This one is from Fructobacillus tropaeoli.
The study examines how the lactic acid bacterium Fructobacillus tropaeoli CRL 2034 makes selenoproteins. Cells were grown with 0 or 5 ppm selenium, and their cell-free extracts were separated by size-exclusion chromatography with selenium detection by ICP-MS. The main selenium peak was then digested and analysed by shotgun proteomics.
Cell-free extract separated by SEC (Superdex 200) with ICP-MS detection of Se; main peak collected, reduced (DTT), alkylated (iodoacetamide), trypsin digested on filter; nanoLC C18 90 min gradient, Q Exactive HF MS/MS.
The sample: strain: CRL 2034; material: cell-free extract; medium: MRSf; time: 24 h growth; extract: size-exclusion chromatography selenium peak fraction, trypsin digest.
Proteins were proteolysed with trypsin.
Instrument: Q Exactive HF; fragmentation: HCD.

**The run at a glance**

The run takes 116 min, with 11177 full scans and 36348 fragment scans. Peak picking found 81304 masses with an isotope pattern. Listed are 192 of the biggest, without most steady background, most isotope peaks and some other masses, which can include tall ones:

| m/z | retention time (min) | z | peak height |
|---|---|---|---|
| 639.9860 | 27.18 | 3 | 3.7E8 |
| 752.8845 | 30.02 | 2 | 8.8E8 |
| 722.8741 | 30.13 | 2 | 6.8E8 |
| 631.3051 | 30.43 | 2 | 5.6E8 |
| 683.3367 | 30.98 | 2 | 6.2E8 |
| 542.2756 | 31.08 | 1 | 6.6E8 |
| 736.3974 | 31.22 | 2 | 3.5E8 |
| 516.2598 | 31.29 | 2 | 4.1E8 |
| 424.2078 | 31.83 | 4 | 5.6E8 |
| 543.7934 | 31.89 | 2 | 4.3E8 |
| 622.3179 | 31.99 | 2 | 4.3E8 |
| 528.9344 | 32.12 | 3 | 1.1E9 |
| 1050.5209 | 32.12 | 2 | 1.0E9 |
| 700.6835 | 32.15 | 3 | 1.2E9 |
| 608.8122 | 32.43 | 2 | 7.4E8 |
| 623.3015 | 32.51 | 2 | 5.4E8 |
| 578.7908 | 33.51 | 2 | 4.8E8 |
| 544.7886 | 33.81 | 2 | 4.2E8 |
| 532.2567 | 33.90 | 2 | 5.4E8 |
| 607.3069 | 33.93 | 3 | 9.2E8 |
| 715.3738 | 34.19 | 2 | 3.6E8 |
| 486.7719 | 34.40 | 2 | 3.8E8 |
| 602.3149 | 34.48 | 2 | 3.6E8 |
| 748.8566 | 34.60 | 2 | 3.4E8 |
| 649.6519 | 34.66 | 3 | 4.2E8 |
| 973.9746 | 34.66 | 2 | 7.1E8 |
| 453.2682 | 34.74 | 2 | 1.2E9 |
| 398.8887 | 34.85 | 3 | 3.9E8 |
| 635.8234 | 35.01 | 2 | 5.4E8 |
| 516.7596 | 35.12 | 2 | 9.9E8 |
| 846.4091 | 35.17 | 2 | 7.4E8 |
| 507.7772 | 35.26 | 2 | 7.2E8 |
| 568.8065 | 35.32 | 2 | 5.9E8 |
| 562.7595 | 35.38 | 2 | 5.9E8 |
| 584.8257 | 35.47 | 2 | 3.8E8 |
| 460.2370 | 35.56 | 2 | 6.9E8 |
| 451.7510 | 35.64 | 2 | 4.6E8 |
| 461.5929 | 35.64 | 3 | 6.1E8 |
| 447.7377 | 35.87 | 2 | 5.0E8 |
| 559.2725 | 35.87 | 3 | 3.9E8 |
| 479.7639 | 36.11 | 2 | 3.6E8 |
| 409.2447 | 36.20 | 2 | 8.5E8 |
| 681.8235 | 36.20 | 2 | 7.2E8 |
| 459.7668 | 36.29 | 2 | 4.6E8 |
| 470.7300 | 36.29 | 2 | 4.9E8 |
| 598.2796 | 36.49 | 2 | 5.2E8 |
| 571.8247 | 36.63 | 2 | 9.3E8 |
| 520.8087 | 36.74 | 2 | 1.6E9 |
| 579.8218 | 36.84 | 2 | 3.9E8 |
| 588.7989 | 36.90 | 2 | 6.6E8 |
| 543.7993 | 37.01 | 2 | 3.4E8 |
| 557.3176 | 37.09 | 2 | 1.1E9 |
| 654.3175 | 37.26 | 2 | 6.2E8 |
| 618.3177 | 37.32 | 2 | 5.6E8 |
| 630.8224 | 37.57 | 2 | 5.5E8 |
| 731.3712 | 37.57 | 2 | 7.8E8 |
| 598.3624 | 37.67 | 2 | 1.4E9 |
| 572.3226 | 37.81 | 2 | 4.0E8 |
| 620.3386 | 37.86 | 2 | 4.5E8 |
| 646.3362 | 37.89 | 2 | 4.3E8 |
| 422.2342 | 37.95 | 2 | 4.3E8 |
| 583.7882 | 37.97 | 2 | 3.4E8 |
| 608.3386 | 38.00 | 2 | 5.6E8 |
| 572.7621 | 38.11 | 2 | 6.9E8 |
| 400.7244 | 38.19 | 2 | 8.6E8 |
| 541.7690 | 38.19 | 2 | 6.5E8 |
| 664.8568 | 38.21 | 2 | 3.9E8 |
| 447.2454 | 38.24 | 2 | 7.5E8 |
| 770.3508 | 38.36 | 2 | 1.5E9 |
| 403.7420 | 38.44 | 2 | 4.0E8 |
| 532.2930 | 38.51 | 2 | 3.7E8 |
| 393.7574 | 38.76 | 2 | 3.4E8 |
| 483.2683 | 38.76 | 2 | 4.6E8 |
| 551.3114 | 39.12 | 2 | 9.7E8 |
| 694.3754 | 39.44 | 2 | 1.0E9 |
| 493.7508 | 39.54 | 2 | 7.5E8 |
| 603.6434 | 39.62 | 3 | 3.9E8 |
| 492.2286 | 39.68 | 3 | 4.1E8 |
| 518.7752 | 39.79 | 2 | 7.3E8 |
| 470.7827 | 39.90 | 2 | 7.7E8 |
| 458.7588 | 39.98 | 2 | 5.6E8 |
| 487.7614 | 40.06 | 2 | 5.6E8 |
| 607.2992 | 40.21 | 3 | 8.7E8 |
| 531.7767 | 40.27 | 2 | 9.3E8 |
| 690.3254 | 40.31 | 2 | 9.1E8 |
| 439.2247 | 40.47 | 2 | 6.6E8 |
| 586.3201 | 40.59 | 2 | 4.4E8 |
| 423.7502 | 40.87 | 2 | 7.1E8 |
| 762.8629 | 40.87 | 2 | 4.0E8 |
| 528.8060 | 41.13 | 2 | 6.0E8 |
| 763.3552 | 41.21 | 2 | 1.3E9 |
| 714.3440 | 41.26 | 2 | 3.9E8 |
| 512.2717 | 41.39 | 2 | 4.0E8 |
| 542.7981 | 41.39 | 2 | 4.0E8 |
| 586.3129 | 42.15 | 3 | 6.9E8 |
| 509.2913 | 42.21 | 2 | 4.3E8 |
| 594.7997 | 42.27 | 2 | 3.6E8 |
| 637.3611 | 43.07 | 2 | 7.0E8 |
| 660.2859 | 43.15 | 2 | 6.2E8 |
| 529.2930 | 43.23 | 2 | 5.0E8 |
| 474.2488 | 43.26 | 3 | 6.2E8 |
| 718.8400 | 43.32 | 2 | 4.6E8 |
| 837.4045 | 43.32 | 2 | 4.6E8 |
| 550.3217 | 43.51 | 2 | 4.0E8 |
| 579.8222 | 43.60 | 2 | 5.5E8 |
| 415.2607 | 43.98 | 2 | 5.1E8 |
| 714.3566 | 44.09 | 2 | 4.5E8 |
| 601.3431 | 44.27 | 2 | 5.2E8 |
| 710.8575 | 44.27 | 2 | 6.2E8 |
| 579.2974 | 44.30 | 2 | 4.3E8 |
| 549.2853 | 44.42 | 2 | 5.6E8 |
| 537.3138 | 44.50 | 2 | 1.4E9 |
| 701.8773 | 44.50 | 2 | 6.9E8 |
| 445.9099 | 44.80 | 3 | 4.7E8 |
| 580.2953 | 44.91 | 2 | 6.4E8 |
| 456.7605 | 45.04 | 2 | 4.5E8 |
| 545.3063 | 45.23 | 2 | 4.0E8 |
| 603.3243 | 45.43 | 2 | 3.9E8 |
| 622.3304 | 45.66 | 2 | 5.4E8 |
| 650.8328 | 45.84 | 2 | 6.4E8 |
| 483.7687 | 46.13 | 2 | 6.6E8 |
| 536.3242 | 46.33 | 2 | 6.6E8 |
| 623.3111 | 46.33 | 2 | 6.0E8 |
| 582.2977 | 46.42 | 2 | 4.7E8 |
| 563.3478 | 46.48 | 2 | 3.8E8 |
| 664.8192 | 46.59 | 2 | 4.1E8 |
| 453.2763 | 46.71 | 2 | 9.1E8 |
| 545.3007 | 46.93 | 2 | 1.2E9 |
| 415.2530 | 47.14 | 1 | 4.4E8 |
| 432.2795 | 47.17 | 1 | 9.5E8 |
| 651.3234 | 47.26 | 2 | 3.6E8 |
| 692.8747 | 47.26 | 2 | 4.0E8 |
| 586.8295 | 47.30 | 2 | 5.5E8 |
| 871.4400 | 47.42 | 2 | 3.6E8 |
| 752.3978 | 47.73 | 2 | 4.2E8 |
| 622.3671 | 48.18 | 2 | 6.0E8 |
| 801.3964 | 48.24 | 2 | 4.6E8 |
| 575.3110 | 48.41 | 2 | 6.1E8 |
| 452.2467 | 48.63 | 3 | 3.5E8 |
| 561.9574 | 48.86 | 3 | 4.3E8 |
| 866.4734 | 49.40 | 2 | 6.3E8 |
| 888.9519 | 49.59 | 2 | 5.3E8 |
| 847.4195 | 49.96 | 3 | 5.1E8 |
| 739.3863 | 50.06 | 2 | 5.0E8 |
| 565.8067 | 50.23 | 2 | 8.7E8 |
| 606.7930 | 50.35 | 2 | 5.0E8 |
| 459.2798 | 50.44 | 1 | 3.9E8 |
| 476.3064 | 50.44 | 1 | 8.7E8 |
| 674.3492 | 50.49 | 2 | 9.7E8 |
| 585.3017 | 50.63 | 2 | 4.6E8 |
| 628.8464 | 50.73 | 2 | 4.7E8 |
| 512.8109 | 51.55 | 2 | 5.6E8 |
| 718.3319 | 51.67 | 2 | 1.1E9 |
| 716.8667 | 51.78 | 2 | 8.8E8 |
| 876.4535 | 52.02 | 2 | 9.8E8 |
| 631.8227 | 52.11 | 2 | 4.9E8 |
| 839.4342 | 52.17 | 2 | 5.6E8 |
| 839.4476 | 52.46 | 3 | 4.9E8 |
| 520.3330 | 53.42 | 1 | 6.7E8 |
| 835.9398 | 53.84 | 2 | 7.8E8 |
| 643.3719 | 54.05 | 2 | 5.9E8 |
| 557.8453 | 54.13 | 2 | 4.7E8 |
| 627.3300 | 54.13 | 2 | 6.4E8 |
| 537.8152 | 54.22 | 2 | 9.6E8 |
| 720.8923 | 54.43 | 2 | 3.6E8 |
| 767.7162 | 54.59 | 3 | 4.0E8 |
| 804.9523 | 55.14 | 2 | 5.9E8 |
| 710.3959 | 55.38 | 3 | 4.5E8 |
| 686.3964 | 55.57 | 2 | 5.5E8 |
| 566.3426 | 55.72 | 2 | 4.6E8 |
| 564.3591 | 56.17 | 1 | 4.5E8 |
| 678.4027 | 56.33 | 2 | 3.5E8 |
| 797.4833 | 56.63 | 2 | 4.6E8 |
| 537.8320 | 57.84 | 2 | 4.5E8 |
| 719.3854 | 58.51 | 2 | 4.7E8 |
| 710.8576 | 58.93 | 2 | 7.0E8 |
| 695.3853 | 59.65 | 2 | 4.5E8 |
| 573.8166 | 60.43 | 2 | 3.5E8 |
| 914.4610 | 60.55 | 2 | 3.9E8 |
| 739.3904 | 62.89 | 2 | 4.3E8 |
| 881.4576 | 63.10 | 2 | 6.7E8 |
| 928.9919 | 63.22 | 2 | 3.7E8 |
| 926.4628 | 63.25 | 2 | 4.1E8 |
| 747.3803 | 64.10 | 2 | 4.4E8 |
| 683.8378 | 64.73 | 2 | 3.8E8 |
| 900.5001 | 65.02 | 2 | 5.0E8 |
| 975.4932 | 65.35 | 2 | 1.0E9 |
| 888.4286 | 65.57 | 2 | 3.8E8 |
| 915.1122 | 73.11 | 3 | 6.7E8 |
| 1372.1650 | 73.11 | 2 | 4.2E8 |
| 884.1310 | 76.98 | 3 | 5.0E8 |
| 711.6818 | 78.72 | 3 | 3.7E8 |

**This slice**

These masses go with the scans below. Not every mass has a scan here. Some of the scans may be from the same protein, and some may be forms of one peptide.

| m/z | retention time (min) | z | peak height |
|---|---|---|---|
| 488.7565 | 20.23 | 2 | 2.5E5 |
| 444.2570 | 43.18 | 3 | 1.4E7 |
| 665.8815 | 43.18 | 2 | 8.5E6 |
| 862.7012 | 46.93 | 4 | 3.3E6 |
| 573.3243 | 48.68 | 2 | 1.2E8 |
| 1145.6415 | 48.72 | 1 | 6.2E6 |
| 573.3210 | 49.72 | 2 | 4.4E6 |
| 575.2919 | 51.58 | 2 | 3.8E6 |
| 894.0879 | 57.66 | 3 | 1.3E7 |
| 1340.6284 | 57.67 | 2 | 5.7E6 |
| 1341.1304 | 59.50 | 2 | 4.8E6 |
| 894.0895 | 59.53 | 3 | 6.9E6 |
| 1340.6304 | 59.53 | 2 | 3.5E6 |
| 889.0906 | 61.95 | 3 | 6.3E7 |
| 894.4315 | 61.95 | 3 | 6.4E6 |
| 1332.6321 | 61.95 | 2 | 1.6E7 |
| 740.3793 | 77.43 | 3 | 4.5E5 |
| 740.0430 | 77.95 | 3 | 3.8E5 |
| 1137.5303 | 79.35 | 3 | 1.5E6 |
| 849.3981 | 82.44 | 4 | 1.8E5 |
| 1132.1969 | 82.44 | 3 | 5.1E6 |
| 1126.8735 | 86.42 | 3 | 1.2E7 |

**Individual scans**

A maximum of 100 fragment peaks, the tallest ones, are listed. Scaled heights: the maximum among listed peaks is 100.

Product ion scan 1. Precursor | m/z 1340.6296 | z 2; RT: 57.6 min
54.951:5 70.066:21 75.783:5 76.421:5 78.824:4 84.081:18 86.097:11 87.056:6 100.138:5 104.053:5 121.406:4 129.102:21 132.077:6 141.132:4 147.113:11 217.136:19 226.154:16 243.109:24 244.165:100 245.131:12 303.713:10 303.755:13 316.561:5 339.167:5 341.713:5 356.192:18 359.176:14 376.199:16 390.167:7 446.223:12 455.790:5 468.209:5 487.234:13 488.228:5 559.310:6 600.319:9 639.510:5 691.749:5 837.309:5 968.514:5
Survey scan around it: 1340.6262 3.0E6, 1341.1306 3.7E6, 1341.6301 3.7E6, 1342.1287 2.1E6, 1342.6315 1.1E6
Matched peaks: imm. P = 70.07 | imm. K-NH3 = 84.08 | imm. L/I = 86.10 | imm. N = 87.06 | imm. M = 104.05 | y1-H2O = 129.10 | y1 = 147.11 | a2 = 217.14 | y2-H2O = 226.15 | int NQ = 243.11 | y2 = 244.17 | b2 = 245.13 | int LNQ = 356.19 | b3 = 359.18 | int LEM(ox) = 390.17 | y4 = 446.22 | b4 = 487.23 | y5 = 559.31 | b5 = 600.32
Peptide call: MLNQLEM(ox)PNSGLVEVDGYDISDPK
How sure: 0.90

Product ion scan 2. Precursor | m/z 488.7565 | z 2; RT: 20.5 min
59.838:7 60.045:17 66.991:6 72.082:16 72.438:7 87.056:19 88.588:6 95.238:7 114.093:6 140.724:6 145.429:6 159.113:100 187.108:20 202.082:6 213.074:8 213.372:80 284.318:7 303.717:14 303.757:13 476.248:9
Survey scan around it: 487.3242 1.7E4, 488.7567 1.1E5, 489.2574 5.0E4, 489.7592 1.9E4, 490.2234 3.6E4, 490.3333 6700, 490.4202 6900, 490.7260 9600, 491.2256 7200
Matched peaks: a1 = 60.05 | imm. V = 72.08 | imm. N = 87.06 | a2 = 159.11 | b2 = 187.11 | int NS = 202.08 | y5 = 476.25
Peptide call: SVNSLSGGQK
How sure: 0.60

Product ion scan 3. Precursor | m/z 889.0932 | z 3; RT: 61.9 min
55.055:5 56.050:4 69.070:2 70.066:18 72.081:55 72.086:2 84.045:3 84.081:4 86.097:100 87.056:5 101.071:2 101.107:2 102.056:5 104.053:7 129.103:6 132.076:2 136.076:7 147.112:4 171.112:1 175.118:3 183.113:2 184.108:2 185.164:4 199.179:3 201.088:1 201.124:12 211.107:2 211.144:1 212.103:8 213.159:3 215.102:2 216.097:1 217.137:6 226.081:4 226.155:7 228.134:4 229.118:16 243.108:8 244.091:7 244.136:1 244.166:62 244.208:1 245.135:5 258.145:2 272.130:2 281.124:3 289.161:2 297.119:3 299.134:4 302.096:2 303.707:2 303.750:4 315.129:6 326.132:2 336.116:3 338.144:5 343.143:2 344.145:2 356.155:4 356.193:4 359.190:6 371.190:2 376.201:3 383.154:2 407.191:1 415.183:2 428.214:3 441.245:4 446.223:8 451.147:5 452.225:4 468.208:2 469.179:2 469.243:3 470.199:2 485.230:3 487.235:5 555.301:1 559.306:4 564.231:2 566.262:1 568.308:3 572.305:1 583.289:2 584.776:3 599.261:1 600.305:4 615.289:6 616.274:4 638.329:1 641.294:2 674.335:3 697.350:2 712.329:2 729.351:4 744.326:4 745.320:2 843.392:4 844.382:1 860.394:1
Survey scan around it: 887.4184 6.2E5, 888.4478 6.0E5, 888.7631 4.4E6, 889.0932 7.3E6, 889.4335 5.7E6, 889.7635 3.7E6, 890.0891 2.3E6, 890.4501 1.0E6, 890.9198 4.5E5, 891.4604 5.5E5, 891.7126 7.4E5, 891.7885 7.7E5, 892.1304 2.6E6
Matched peaks: imm. P = 70.07 | imm. V = 72.08 | imm. E-H2O = 84.05 | imm. K-NH3 = 84.08 | imm. L/I = 86.10 | imm. N = 87.06 | imm. Q = 101.07 | imm. K = 101.11 | imm. E = 102.06 | imm. M = 104.05 | y1-H2O = 129.10 | imm. Y = 136.08 | y1 = 147.11 | int GL = 171.11 | int IS-H2O = 183.11 | int PN-CO = 184.11 | int LV-CO = 185.16 | int IS = 201.12 | int VE-H2O = 211.11 | int PN = 212.10 | int LV = 213.16 | y4-NH3^2 = 215.10 | a2 = 217.14 | y2-H2O = 226.16 | int LN = 228.13 | int VE = 229.12 | int NQ = 243.11 | y2 = 244.17 | b2 = 245.14 | int SGL = 258.15 | int PNS-H2O = 281.12 | int PNS = 299.13 | int EVD-H2O = 326.13 | int DGY = 336.12 | int MPN = 343.14 | int EVD = 344.15 | int PNSG = 356.16 | int LNQ = 356.19 | y3 = 359.19 | int QLE = 371.19 | y4-H2O = 428.21 | y4 = 446.22 | int DGYD = 451.15 | b4-NH3 = 470.20 | b4 = 487.24 | y5 = 559.31 | int PNSGLV = 568.31 | b5-NH3 = 583.29 | y6 = 674.34 | b6-NH3 = 712.33 | b6 = 729.35 | b7 = 860.39
Peptide call: MLNQLEMPNSGLVEVDGYDISDPK via the M+1 peak
How sure: 0.90

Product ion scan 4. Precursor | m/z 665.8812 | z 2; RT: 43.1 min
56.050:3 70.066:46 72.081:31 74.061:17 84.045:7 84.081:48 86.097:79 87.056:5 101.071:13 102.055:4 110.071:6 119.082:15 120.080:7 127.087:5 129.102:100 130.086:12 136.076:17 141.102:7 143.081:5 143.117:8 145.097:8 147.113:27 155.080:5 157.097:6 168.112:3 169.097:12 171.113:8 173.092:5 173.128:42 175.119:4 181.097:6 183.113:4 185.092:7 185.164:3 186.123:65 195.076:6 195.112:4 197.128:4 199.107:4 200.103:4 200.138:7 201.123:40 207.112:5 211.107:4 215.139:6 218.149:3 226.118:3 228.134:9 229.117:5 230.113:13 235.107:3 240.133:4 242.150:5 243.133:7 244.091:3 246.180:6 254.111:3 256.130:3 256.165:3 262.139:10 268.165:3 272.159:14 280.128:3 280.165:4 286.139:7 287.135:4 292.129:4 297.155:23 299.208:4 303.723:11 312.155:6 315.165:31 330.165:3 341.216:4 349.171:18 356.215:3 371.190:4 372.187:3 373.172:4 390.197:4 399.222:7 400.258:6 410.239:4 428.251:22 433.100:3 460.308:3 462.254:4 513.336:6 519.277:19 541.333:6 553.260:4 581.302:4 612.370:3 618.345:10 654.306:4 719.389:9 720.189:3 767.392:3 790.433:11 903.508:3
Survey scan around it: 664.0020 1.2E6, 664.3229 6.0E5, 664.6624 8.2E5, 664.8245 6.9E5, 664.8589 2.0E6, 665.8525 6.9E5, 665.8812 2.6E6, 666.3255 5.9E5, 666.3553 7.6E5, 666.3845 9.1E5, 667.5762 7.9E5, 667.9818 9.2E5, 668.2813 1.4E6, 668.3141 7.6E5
Matched peaks: imm. V = 72.08 | imm. T = 74.06 | imm. E-H2O = 84.05 | imm. K-NH3 = 84.08 | imm. L/I = 86.10 | imm. E = 102.06 | y1-H2O = 129.10 | y1-NH3 = 130.09 | y1 = 147.11 | b2-H2O = 168.11 | b2-NH3 = 169.10 | b2 = 186.12 | y2 = 262.14 | b3-H2O = 297.16 | b3 = 315.17 | y3 = 349.17 | int ELL = 356.22 | int GLSD = 373.17 | a4 = 400.26 | b4-H2O = 410.24 | b4 = 428.25 | y4 = 462.25 | a5 = 513.34 | y5 = 519.28 | b5 = 541.33 | b6 = 612.37 | y6 = 618.35 | y7 = 719.39 | y8 = 790.43 | y9 = 903.51
Peptide call: GKELLATVGLSDK
How sure: 0.99
Apparently also in the isolation window: SLAYQLTYQDK (2+), giving b2 = 201.12 | b3 = 272.16 | y3 = 390.20 | y4 = 553.26 | y5 = 654.31 | y6 = 767.39

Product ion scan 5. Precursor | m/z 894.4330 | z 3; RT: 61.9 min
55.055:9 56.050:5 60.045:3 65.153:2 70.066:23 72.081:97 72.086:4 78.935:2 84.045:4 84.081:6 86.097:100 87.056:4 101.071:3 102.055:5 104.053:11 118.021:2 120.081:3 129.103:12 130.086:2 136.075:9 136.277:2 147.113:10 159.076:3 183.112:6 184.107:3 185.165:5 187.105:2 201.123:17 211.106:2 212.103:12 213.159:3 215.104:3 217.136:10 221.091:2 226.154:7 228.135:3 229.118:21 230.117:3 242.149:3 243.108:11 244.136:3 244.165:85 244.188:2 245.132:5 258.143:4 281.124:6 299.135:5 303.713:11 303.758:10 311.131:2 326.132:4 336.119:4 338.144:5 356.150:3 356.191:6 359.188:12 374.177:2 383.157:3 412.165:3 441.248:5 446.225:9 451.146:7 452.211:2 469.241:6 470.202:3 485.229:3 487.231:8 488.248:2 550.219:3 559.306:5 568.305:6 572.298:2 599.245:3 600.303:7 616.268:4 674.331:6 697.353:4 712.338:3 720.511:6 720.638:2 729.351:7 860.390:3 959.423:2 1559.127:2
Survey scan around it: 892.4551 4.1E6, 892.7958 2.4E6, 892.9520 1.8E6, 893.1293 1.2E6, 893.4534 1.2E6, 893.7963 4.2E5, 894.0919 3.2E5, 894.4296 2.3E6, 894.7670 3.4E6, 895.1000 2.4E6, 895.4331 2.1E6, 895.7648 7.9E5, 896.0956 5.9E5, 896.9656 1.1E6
Matched peaks: imm. S = 60.05 | imm. P = 70.07 | imm. V = 72.08 | imm. E-H2O = 84.05 | imm. K-NH3 = 84.08 | imm. L/I = 86.10 | imm. N = 87.06 | imm. Q = 101.07 | imm. E = 102.06 | imm. M = 104.05 | y1-H2O = 129.10 | y1-NH3 = 130.09 | imm. Y = 136.08 | y1 = 147.11 | int IS-H2O = 183.11 | int PN-CO = 184.11 | int LV-CO = 185.17 | int IS = 201.12 | int VE-H2O = 211.11 | int PN = 212.10 | int LV = 213.16 | y4-NH3^2 = 215.10 | a2 = 217.14 | int GY = 221.09 | y2-H2O = 226.15 | int LN = 228.14 | int VE = 229.12 | int QL = 242.15 | int NQ = 243.11 | y2 = 244.17 | b2 = 245.13 | int SGL = 258.14 | int PNS-H2O = 281.12 | int PNS = 299.14 | int DGY = 336.12 | int LNQ = 356.19 | y3 = 359.19 | y4 = 446.23 | int DGYD = 451.15 | int PNSGL = 469.24 | b4-NH3 = 470.20 | b4 = 487.23 | y5 = 559.31 | int PNSGLV = 568.31 | y6 = 674.33 | b6-NH3 = 712.34 | b6 = 729.35
Peptide call: MLNQLEM(ox)PNSGLVEVDGYDISDPK via the M+1 peak
How sure: 0.85

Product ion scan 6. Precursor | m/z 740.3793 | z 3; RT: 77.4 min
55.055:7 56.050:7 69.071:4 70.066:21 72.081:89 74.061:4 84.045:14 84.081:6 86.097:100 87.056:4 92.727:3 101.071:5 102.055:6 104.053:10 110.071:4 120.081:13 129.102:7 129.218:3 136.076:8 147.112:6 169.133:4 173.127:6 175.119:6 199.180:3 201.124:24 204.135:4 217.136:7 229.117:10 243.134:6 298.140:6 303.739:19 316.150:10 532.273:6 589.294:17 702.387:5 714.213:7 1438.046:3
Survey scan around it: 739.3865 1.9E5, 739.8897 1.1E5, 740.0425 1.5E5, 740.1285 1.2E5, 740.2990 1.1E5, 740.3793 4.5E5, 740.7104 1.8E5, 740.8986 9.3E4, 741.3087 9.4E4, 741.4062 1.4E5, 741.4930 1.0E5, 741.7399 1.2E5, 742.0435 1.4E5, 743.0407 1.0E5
Matched peaks: imm. P = 70.07 | imm. V = 72.08 | y1^2 = 74.06 | imm. E-H2O = 84.05 | imm. K-NH3 = 84.08 | imm. L/I = 86.10 | imm. N = 87.06 | imm. E = 102.06 | imm. M = 104.05 | y1-H2O = 129.10 | y1 = 147.11 | a2 = 201.12 | y2 = 204.14 | b2 = 229.12 | b3-H2O = 298.14 | b3 = 316.15 | y6 = 532.27 | y7 = 589.29 | y8 = 702.39
Peptide call: DISLDVMANEVVVMIGPSGSGK via the M+1 peak
How sure: 0.85

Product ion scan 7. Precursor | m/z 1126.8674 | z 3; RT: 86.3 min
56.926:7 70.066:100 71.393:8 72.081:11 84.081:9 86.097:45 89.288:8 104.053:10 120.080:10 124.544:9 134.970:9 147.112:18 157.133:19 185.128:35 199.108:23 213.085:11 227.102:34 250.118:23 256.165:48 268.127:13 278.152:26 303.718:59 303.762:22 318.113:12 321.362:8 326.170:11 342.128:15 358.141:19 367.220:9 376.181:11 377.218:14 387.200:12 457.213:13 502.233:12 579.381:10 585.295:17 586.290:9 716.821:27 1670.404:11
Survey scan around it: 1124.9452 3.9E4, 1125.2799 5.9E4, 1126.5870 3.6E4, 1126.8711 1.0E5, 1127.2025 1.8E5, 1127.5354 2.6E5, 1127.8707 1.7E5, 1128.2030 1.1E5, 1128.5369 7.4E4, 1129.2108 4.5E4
Matched peaks: imm. P = 70.07 | imm. V = 72.08 | imm. K-NH3 = 84.08 | imm. L/I = 86.10 | imm. M = 104.05 | imm. F = 120.08 | y1 = 147.11 | a2 = 157.13 | b2 = 185.13 | int PT = 199.11 | int DP = 213.09 | int EP = 227.10 | b3 = 256.17 | y2 = 278.15 | int AMD = 318.11 | int PDI = 326.17 | int DEP = 342.13 | int PEM = 358.14 | y3 = 377.22 | b4 = 387.20 | int PDIM = 457.21 | b5 = 502.23
Peptide call: ALAMDPDIMLFDEPTSALDPEMVGDVLDVMK
How sure: 0.60

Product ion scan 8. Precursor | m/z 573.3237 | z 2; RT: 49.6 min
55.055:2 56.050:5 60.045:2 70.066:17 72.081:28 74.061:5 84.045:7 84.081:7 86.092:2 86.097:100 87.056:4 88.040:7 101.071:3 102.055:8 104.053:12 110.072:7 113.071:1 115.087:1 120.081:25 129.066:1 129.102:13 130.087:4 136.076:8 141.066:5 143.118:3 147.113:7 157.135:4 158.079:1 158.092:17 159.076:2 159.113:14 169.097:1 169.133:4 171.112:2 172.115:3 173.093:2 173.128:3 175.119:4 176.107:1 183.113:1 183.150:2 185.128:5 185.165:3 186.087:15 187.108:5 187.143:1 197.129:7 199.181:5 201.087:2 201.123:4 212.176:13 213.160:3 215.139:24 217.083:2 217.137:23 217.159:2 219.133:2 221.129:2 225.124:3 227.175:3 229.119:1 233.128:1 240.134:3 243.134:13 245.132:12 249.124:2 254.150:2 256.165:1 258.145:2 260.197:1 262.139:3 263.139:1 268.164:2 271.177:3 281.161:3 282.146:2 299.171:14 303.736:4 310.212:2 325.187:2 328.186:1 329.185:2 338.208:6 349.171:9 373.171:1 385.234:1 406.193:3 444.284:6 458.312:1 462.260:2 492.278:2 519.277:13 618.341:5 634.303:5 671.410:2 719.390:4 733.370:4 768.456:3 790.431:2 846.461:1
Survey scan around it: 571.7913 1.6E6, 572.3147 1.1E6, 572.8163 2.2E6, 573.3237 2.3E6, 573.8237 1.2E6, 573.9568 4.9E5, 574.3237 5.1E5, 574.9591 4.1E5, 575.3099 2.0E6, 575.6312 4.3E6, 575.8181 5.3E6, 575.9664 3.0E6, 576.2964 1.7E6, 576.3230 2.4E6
Compared with scan 4, this peptide measures about 185.12 Da lighter. Shared peaks include that scan's y1, y2, y3, y4, y5, y6, y7 and y8. Shifted by that mass: that scan's b4 to 243.13 (b2 here).
Matched peaks: imm. S = 60.05 | imm. V = 72.08 | imm. T = 74.06 | imm. E-H2O = 84.05 | imm. K-NH3 = 84.08 | imm. L/I = 86.10 | imm. D = 88.04 | a1 = 102.06 | y1-H2O = 129.10 | y1-NH3 = 130.09 | y1 = 147.11 | a2 = 215.14 | b2-H2O = 225.12 | int TVG-H2O = 240.13 | b2 = 243.13 | int TVG = 258.15 | y2 = 262.14 | b3-H2O = 338.21 | y3 = 349.17 | int GLSD = 373.17 | y4 = 462.26 | y5 = 519.28 | y6 = 618.34 | y7 = 719.39 | y8 = 790.43
Peptide call: ELLATVGLSDK
How sure: 0.99

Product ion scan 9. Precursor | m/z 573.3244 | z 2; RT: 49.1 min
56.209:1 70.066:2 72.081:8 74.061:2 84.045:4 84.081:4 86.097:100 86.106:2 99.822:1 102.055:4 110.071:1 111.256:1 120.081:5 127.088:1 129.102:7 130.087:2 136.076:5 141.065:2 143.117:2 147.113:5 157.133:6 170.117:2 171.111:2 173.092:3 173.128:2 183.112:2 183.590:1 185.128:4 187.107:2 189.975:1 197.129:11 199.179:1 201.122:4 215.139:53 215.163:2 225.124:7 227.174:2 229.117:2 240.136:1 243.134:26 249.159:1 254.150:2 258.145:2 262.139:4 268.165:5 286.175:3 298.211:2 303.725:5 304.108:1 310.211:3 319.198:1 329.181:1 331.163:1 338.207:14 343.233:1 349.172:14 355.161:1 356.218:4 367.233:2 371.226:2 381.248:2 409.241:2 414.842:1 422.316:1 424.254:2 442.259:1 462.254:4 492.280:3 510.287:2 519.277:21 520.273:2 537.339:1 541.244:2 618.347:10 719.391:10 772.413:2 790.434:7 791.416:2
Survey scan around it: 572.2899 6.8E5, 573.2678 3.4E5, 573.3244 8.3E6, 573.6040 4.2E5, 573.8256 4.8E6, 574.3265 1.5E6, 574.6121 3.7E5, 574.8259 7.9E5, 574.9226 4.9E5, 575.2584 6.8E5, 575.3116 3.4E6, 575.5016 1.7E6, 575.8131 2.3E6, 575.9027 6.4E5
The same precursor as scan 8. Shared peaks include that scan's y1, y2, y3, y4, y5, y6, y7 and y8.
Matched peaks: imm. V = 72.08 | imm. T = 74.06 | imm. E-H2O = 84.05 | imm. K-NH3 = 84.08 | imm. L/I = 86.10 | a1 = 102.06 | y1-H2O = 129.10 | y1-NH3 = 130.09 | int GL-CO = 143.12 | y1 = 147.11 | int LA-CO = 157.13 | int GL = 171.11 | int AT = 173.09 | int TV-CO = 173.13 | int TV-H2O = 183.11 | int LA = 185.13 | int LL-CO = 199.18 | int TV = 201.12 | a2 = 215.14 | b2-H2O = 225.12 | int LL = 227.17 | int TVG-H2O = 240.14 | b2 = 243.13 | int TVG = 258.15 | y2 = 262.14 | int LAT-H2O = 268.17 | int LAT = 286.18 | int LLA = 298.21 | int ATVG = 329.18 | y3-H2O = 331.16 | b3-H2O = 338.21 | y3 = 349.17 | b3 = 356.22 | int TVGL = 371.23 | b4-H2O = 409.24 | y4 = 462.25 | b5-H2O = 510.29 | y5 = 519.28 | y6 = 618.35 | y7 = 719.39 | y8-H2O = 772.41 | y8 = 790.43
Peptide call: ELLATVGLSDK
How sure: 0.99

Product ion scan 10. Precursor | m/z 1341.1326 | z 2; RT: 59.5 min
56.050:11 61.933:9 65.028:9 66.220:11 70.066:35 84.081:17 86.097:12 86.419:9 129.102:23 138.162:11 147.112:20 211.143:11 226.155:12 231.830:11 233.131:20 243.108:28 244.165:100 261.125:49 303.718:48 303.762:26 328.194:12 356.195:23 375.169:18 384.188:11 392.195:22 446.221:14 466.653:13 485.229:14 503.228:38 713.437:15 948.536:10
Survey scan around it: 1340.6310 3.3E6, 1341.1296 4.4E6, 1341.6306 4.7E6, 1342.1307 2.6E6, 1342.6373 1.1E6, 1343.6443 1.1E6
Matched peaks: imm. P = 70.07 | imm. K-NH3 = 84.08 | imm. L/I = 86.10 | y1-H2O = 129.10 | y1 = 147.11 | y2-H2O = 226.16 | a2 = 233.13 | int NQ = 243.11 | y2 = 244.17 | b2 = 261.13 | b3 = 375.17 | y4 = 446.22 | b4 = 503.23
Peptide call: M(ox)LNQLEMPNSGLVEVDGYDISDPK via the M+1 peak
How sure: 0.90

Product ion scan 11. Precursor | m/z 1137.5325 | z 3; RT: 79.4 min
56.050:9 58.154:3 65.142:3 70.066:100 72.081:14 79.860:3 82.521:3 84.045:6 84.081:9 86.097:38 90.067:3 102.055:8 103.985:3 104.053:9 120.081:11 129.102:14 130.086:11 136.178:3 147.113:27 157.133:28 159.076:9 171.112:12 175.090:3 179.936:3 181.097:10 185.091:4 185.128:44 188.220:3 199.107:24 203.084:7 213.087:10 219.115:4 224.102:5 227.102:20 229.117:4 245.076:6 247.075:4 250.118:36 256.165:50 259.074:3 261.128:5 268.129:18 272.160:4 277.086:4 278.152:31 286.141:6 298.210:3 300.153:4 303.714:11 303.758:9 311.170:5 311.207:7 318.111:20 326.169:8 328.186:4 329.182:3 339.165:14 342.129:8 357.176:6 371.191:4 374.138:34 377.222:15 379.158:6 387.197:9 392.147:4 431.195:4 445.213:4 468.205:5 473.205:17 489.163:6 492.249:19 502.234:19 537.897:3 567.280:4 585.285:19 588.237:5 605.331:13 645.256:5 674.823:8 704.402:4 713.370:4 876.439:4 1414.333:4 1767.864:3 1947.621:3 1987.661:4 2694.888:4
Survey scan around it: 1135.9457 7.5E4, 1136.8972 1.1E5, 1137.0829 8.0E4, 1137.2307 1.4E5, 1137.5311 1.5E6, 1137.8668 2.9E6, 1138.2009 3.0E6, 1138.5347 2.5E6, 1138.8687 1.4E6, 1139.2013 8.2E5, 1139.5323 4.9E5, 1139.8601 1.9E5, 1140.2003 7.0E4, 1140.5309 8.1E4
Matched peaks: imm. P = 70.07 | imm. V = 72.08 | imm. E-H2O = 84.05 | imm. K-NH3 = 84.08 | imm. L/I = 86.10 | imm. E = 102.06 | imm. M = 104.05 | imm. F = 120.08 | y1-H2O = 129.10 | y1-NH3 = 130.09 | y1 = 147.11 | a2 = 157.13 | int SA = 159.08 | int PT-CO = 171.11 | int AM-CO = 175.09 | int PT-H2O = 181.10 | int DP-CO = 185.09 | b2 = 185.13 | int PT = 199.11 | int AM = 203.08 | int DP = 213.09 | int EP = 227.10 | int DI = 229.12 | int DE = 245.08 | int MD = 247.08 | b3 = 256.17 | int EM(ox)-H2O = 259.07 | y2-NH3 = 261.13 | int PTS-H2O = 268.13 | int SAL = 272.16 | int EM(ox) = 277.09 | y2 = 278.15 | int PTS = 286.14 | int ALD = 300.15 | int AMD = 318.11 | int PDI = 326.17 | int DVL = 328.19 | int DEP = 342.13 | int PTSA = 357.18 | int VGDV = 371.19 | int PEM(ox) = 374.14 | y3 = 377.22 | int FDE = 392.15 | int LAMD = 431.20 | int PDIM(ox) = 473.21 | int DPEM(ox) = 489.16 | y4 = 492.25 | b5 = 502.23 | int PTSALD = 585.29 | y5 = 605.33 | int PEM(ox)VGD = 645.26 | y12^2 = 674.82 | y6 = 704.40 | y8 = 876.44
Peptide call: ALAMDPDIM(ox)LFDEPTSALDPEM(ox)VGDVLDVMK
How sure: 0.90

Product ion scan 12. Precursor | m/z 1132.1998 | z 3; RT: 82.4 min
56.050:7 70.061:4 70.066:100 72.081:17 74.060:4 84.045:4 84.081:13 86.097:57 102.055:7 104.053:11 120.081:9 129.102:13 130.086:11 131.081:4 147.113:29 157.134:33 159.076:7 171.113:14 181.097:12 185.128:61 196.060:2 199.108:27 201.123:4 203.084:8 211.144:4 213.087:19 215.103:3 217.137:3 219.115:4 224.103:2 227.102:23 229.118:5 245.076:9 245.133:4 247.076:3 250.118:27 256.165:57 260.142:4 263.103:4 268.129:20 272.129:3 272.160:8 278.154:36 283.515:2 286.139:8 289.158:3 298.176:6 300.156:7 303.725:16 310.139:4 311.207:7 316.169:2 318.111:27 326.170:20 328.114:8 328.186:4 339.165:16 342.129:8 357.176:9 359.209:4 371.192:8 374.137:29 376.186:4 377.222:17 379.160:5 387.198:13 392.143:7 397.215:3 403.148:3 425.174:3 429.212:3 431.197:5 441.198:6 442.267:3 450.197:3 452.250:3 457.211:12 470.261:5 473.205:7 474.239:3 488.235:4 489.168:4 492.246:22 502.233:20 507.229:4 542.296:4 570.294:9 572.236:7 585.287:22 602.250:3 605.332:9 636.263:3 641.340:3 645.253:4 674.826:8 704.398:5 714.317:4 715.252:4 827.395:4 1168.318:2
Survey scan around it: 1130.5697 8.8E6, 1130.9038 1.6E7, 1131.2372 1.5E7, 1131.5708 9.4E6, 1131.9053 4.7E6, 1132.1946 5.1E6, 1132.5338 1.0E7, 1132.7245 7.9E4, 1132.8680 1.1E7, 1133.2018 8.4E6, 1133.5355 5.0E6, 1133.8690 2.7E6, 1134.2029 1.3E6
Compared with scan 11, the neutral mass is about 16.00 Da lighter. Recurring here: scan 11's b5, y1, y2, y3, y4, y5, y6 and y12^2.
Matched peaks: imm. P = 70.07 | imm. V = 72.08 | y1^2 = 74.06 | imm. E-H2O = 84.05 | imm. K-NH3 = 84.08 | imm. L/I = 86.10 | imm. E = 102.06 | imm. M = 104.05 | imm. F = 120.08 | y1-H2O = 129.10 | y1-NH3 = 130.09 | int SA-CO = 131.08 | y1 = 147.11 | a2 = 157.13 | int SA = 159.08 | int PT-CO = 171.11 | int PT-H2O = 181.10 | b2 = 185.13 | int PT = 199.11 | int DI-CO = 201.12 | int AM = 203.08 | int DP = 213.09 | int DV = 215.10 | int IM-CO = 217.14 | int EP = 227.10 | int DI = 229.12 | int DE = 245.08 | int IM = 245.13 | int MD = 247.08 | b3 = 256.17 | y2-H2O = 260.14 | int FD = 263.10 | int PTS-H2O = 268.13 | int SAL = 272.16 | y2 = 278.15 | int PTS = 286.14 | int ALD = 300.16 | int LAM = 316.17 | int AMD = 318.11 | int PDI = 326.17 | int DPD = 328.11 | int DVL = 328.19 | int DEP = 342.13 | int PTSA = 357.18 | y3-H2O = 359.21 | int VGDV = 371.19 | int PEM(ox) = 374.14 | int LFD = 376.19 | y3 = 377.22 | int FDE = 392.14 | int LAMD = 431.20 | int DPDI = 441.20 | int PDIM = 457.21 | int PTSAL = 470.26 | int PEM(ox)V = 473.21 | y4-H2O = 474.24 | int DPEM(ox) = 489.17 | y4 = 492.25 | b5 = 502.23 | int MLFD = 507.23 | int PDIML = 570.29 | int PTSALD = 585.29 | y5 = 605.33 | int PEM(ox)VGD = 645.25 | y12^2 = 674.83 | y6 = 704.40 | b7 = 714.32 | b8 = 827.40
Peptide call: ALAMDPDIMLFDEPTSALDPEM(ox)VGDVLDVMK
How sure: 0.85

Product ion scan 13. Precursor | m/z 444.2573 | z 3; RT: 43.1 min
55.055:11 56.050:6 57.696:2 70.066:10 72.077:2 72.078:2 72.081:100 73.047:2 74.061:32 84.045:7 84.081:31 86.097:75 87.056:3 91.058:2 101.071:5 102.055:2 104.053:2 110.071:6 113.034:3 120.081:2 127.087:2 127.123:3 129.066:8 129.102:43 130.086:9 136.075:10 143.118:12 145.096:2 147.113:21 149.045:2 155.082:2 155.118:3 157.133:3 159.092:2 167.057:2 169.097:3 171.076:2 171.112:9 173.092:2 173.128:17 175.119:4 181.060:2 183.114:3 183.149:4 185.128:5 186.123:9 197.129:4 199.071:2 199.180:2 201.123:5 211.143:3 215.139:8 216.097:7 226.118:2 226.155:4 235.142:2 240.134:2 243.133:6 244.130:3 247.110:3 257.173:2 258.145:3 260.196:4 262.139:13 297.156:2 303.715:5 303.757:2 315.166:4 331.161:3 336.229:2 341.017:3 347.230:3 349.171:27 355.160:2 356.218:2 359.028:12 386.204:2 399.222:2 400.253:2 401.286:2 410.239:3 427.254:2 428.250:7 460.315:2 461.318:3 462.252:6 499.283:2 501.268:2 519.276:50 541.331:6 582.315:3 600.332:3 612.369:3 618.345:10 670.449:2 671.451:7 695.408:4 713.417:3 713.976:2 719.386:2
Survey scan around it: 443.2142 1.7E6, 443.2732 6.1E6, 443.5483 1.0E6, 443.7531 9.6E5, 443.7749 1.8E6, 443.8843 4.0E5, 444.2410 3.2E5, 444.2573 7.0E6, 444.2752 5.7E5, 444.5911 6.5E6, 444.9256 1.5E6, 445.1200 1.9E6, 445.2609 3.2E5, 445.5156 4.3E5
Same neutral mass as scan 4, at another charge and at about the same time. Recurring here: that scan's b6, y1, y2, y3, y4, y5, y6 and y7.
Matched peaks: imm. V = 72.08 | y1^2 = 74.06 | imm. E-H2O = 84.05 | imm. K-NH3 = 84.08 | imm. L/I = 86.10 | imm. E = 102.06 | y1-H2O = 129.10 | y1-NH3 = 130.09 | int GL-CO = 143.12 | int AT-CO = 145.10 | y1 = 147.11 | int AT-H2O = 155.08 | int LA-CO = 157.13 | b2-NH3 = 169.10 | int GL = 171.11 | int AT = 173.09 | int TV-CO = 173.13 | int TV-H2O = 183.11 | int LA = 185.13 | b2 = 186.12 | int TV = 201.12 | int EL-CO = 215.14 | int KE-H2O = 240.13 | int EL = 243.13 | y2-H2O = 244.13 | int KE = 258.15 | y2 = 262.14 | b3-H2O = 297.16 | b3 = 315.17 | y3-H2O = 331.16 | y3 = 349.17 | int ELL = 356.22 | a4 = 400.25 | b4-H2O = 410.24 | int ELLA = 427.25 | b4 = 428.25 | y4 = 462.25 | y5-H2O = 501.27 | y5 = 519.28 | b5 = 541.33 | y6-H2O = 600.33 | b6 = 612.37 | y6 = 618.35 | b7-H2O = 695.41 | b7 = 713.42 | y7 = 719.39
Peptide call: GKELLATVGLSDK
How sure: 0.99

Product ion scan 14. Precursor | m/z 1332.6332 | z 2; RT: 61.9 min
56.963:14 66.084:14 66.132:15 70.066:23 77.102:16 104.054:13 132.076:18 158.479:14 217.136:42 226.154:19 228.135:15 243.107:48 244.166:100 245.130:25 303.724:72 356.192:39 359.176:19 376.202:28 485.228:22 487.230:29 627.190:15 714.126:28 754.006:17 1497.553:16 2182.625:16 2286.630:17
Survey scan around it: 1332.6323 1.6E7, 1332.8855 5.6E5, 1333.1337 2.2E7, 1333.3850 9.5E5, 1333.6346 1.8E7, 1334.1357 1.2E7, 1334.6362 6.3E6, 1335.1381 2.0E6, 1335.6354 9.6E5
Compared with scan 1, this peptide measures about 15.99 Da lighter. Recurring here: that scan's b2, b3, b4 and y2.
Matched peaks: imm. P = 70.07 | imm. M = 104.05 | a2 = 217.14 | y2-H2O = 226.15 | y2 = 244.17 | b2 = 245.13 | int LNQ = 356.19 | b3 = 359.18 | b4 = 487.23
Peptide call: MLNQLEMPNSGLVEVDGYDISDPK
How sure: 0.60

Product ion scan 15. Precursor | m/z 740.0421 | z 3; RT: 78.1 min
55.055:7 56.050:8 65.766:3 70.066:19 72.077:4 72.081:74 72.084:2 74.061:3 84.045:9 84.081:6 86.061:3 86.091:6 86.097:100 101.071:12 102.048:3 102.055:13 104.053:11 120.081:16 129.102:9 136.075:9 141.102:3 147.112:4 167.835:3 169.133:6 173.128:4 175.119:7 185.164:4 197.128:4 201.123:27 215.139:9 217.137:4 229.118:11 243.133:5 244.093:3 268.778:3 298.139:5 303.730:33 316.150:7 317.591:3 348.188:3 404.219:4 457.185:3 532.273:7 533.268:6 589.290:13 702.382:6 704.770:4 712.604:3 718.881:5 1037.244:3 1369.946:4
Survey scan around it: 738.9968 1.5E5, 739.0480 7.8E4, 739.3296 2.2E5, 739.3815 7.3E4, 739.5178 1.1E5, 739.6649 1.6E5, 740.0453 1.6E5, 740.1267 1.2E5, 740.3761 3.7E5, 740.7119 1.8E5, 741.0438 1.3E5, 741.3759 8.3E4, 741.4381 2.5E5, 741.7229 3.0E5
Matched peaks: imm. P = 70.07 | imm. V = 72.08 | y1^2 = 74.06 | imm. E-H2O = 84.05 | imm. K-NH3 = 84.08 | imm. L/I = 86.10 | imm. E = 102.06 | imm. M = 104.05 | y1-H2O = 129.10 | y1 = 147.11 | a2 = 201.12 | b2 = 229.12 | int NE = 244.09 | b3-H2O = 298.14 | b3 = 316.15 | y4 = 348.19 | y6 = 532.27 | y7 = 589.29 | y8 = 702.38
Peptide call: DISLDVMANEVVVMIGPSGSGK
How sure: 0.90

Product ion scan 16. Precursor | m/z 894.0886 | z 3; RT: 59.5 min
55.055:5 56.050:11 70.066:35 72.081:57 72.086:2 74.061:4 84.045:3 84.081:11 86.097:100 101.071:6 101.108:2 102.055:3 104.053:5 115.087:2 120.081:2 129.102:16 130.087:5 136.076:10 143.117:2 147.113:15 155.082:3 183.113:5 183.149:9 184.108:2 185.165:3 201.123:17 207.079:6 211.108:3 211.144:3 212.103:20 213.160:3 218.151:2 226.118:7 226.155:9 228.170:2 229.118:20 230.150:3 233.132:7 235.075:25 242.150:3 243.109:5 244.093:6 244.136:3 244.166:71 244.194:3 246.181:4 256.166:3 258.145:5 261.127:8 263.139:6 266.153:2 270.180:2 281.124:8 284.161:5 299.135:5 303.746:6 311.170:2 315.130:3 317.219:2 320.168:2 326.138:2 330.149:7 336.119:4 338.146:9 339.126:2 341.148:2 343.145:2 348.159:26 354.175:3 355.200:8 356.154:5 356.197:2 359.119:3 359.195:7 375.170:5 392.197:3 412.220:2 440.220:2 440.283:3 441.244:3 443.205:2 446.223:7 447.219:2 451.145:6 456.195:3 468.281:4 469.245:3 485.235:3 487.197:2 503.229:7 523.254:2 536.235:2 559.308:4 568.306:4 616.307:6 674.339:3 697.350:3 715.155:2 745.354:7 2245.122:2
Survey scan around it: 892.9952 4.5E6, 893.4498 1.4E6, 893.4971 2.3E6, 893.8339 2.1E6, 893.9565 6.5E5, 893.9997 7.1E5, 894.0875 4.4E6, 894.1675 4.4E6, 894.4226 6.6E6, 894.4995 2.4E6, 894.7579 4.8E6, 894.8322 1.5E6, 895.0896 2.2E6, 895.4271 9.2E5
Same neutral mass as scan 1, at another charge, but 2 min later. A modification may sit on another residue here, which would move the fragments between the two sites. Shared peaks include that scan's y1, y2, y4 and y5.
Matched peaks: imm. P = 70.07 | imm. V = 72.08 | y1^2 = 74.06 | imm. E-H2O = 84.05 | imm. K-NH3 = 84.08 | imm. L/I = 86.10 | imm. Q = 101.07 | imm. K = 101.11 | imm. E = 102.06 | imm. M = 104.05 | y1-H2O = 129.10 | y1-NH3 = 130.09 | imm. Y = 136.08 | y1 = 147.11 | int IS-H2O = 183.11 | int PN-CO = 184.11 | int LV-CO = 185.17 | int IS = 201.12 | int VE-H2O = 211.11 | int PN = 212.10 | int LV = 213.16 | y2-H2O = 226.16 | int VE = 229.12 | a2 = 233.13 | int QL = 242.15 | int NQ = 243.11 | y2 = 244.17 | int SGL = 258.15 | b2 = 261.13 | int GLV = 270.18 | int PNS-H2O = 281.12 | int PNS = 299.14 | b3-CH4SO = 311.17 | int DGY = 336.12 | int MPN = 343.15 | int PNSG = 356.15 | y3 = 359.20 | b3 = 375.17 | y4 = 446.22 | int DGYD = 451.15 | int NQLE = 485.24 | b4 = 503.23 | y5 = 559.31 | int PNSGLV = 568.31 | b5 = 616.31 | y6 = 674.34 | b6 = 745.35
Peptide call: M(ox)LNQLEMPNSGLVEVDGYDISDPK
How sure: 0.90

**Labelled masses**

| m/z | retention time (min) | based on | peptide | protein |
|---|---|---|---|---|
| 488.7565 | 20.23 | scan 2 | SVNSLSGGQK (uncertain) | glnQ, if the peptide is right |
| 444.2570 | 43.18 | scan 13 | GKELLATVGLSDK | glnQ |
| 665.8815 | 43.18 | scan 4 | GKELLATVGLSDK | glnQ |
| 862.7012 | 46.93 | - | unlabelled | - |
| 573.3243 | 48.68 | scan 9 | ELLATVGLSDK | glnQ |
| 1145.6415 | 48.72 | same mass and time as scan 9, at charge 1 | ELLATVGLSDK | glnQ |
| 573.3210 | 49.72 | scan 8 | ELLATVGLSDK | glnQ |
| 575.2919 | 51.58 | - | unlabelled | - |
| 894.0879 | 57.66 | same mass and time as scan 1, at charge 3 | MLNQLEM(ox)PNSGLVEVDGYDISDPK | glnQ |
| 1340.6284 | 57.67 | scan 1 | MLNQLEM(ox)PNSGLVEVDGYDISDPK | glnQ |
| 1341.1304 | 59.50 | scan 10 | M(ox)LNQLEMPNSGLVEVDGYDISDPK via the M+1 peak | glnQ |
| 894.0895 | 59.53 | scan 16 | M(ox)LNQLEMPNSGLVEVDGYDISDPK | glnQ |
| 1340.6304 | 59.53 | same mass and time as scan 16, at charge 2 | M(ox)LNQLEMPNSGLVEVDGYDISDPK | glnQ |
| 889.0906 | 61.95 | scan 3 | MLNQLEMPNSGLVEVDGYDISDPK via the M+1 peak | glnQ |
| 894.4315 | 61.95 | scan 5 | MLNQLEM(ox)PNSGLVEVDGYDISDPK via the M+1 peak | glnQ |
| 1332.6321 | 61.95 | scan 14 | MLNQLEMPNSGLVEVDGYDISDPK (uncertain) | glnQ, if the peptide is right |
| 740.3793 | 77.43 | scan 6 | DISLDVMANEVVVMIGPSGSGK via the M+1 peak | glnQ |
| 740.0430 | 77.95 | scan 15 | DISLDVMANEVVVMIGPSGSGK | glnQ |
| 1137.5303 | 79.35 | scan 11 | ALAMDPDIM(ox)LFDEPTSALDPEM(ox)VGDVLDVMK | glnQ |
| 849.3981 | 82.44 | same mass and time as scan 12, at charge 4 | ALAMDPDIMLFDEPTSALDPEM(ox)VGDVLDVMK | glnQ |
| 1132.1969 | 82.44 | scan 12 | ALAMDPDIMLFDEPTSALDPEM(ox)VGDVLDVMK | glnQ |
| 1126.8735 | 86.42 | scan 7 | ALAMDPDIMLFDEPTSALDPEMVGDVLDVMK (uncertain) | glnQ, if the peptide is right |

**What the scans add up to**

- Scans 1, 3, 4, 5, 6, 8, 9, 10, 11, 12, 13, 15 and 16: 5 peptides of ATPase component (GlnQ) (glnQ, A0A3F3HA98). These scans cover residues 26-47, 53-76, 124-136 and 157-187 of its 249 residues. Scans 2, 7 and 14 may belong here too.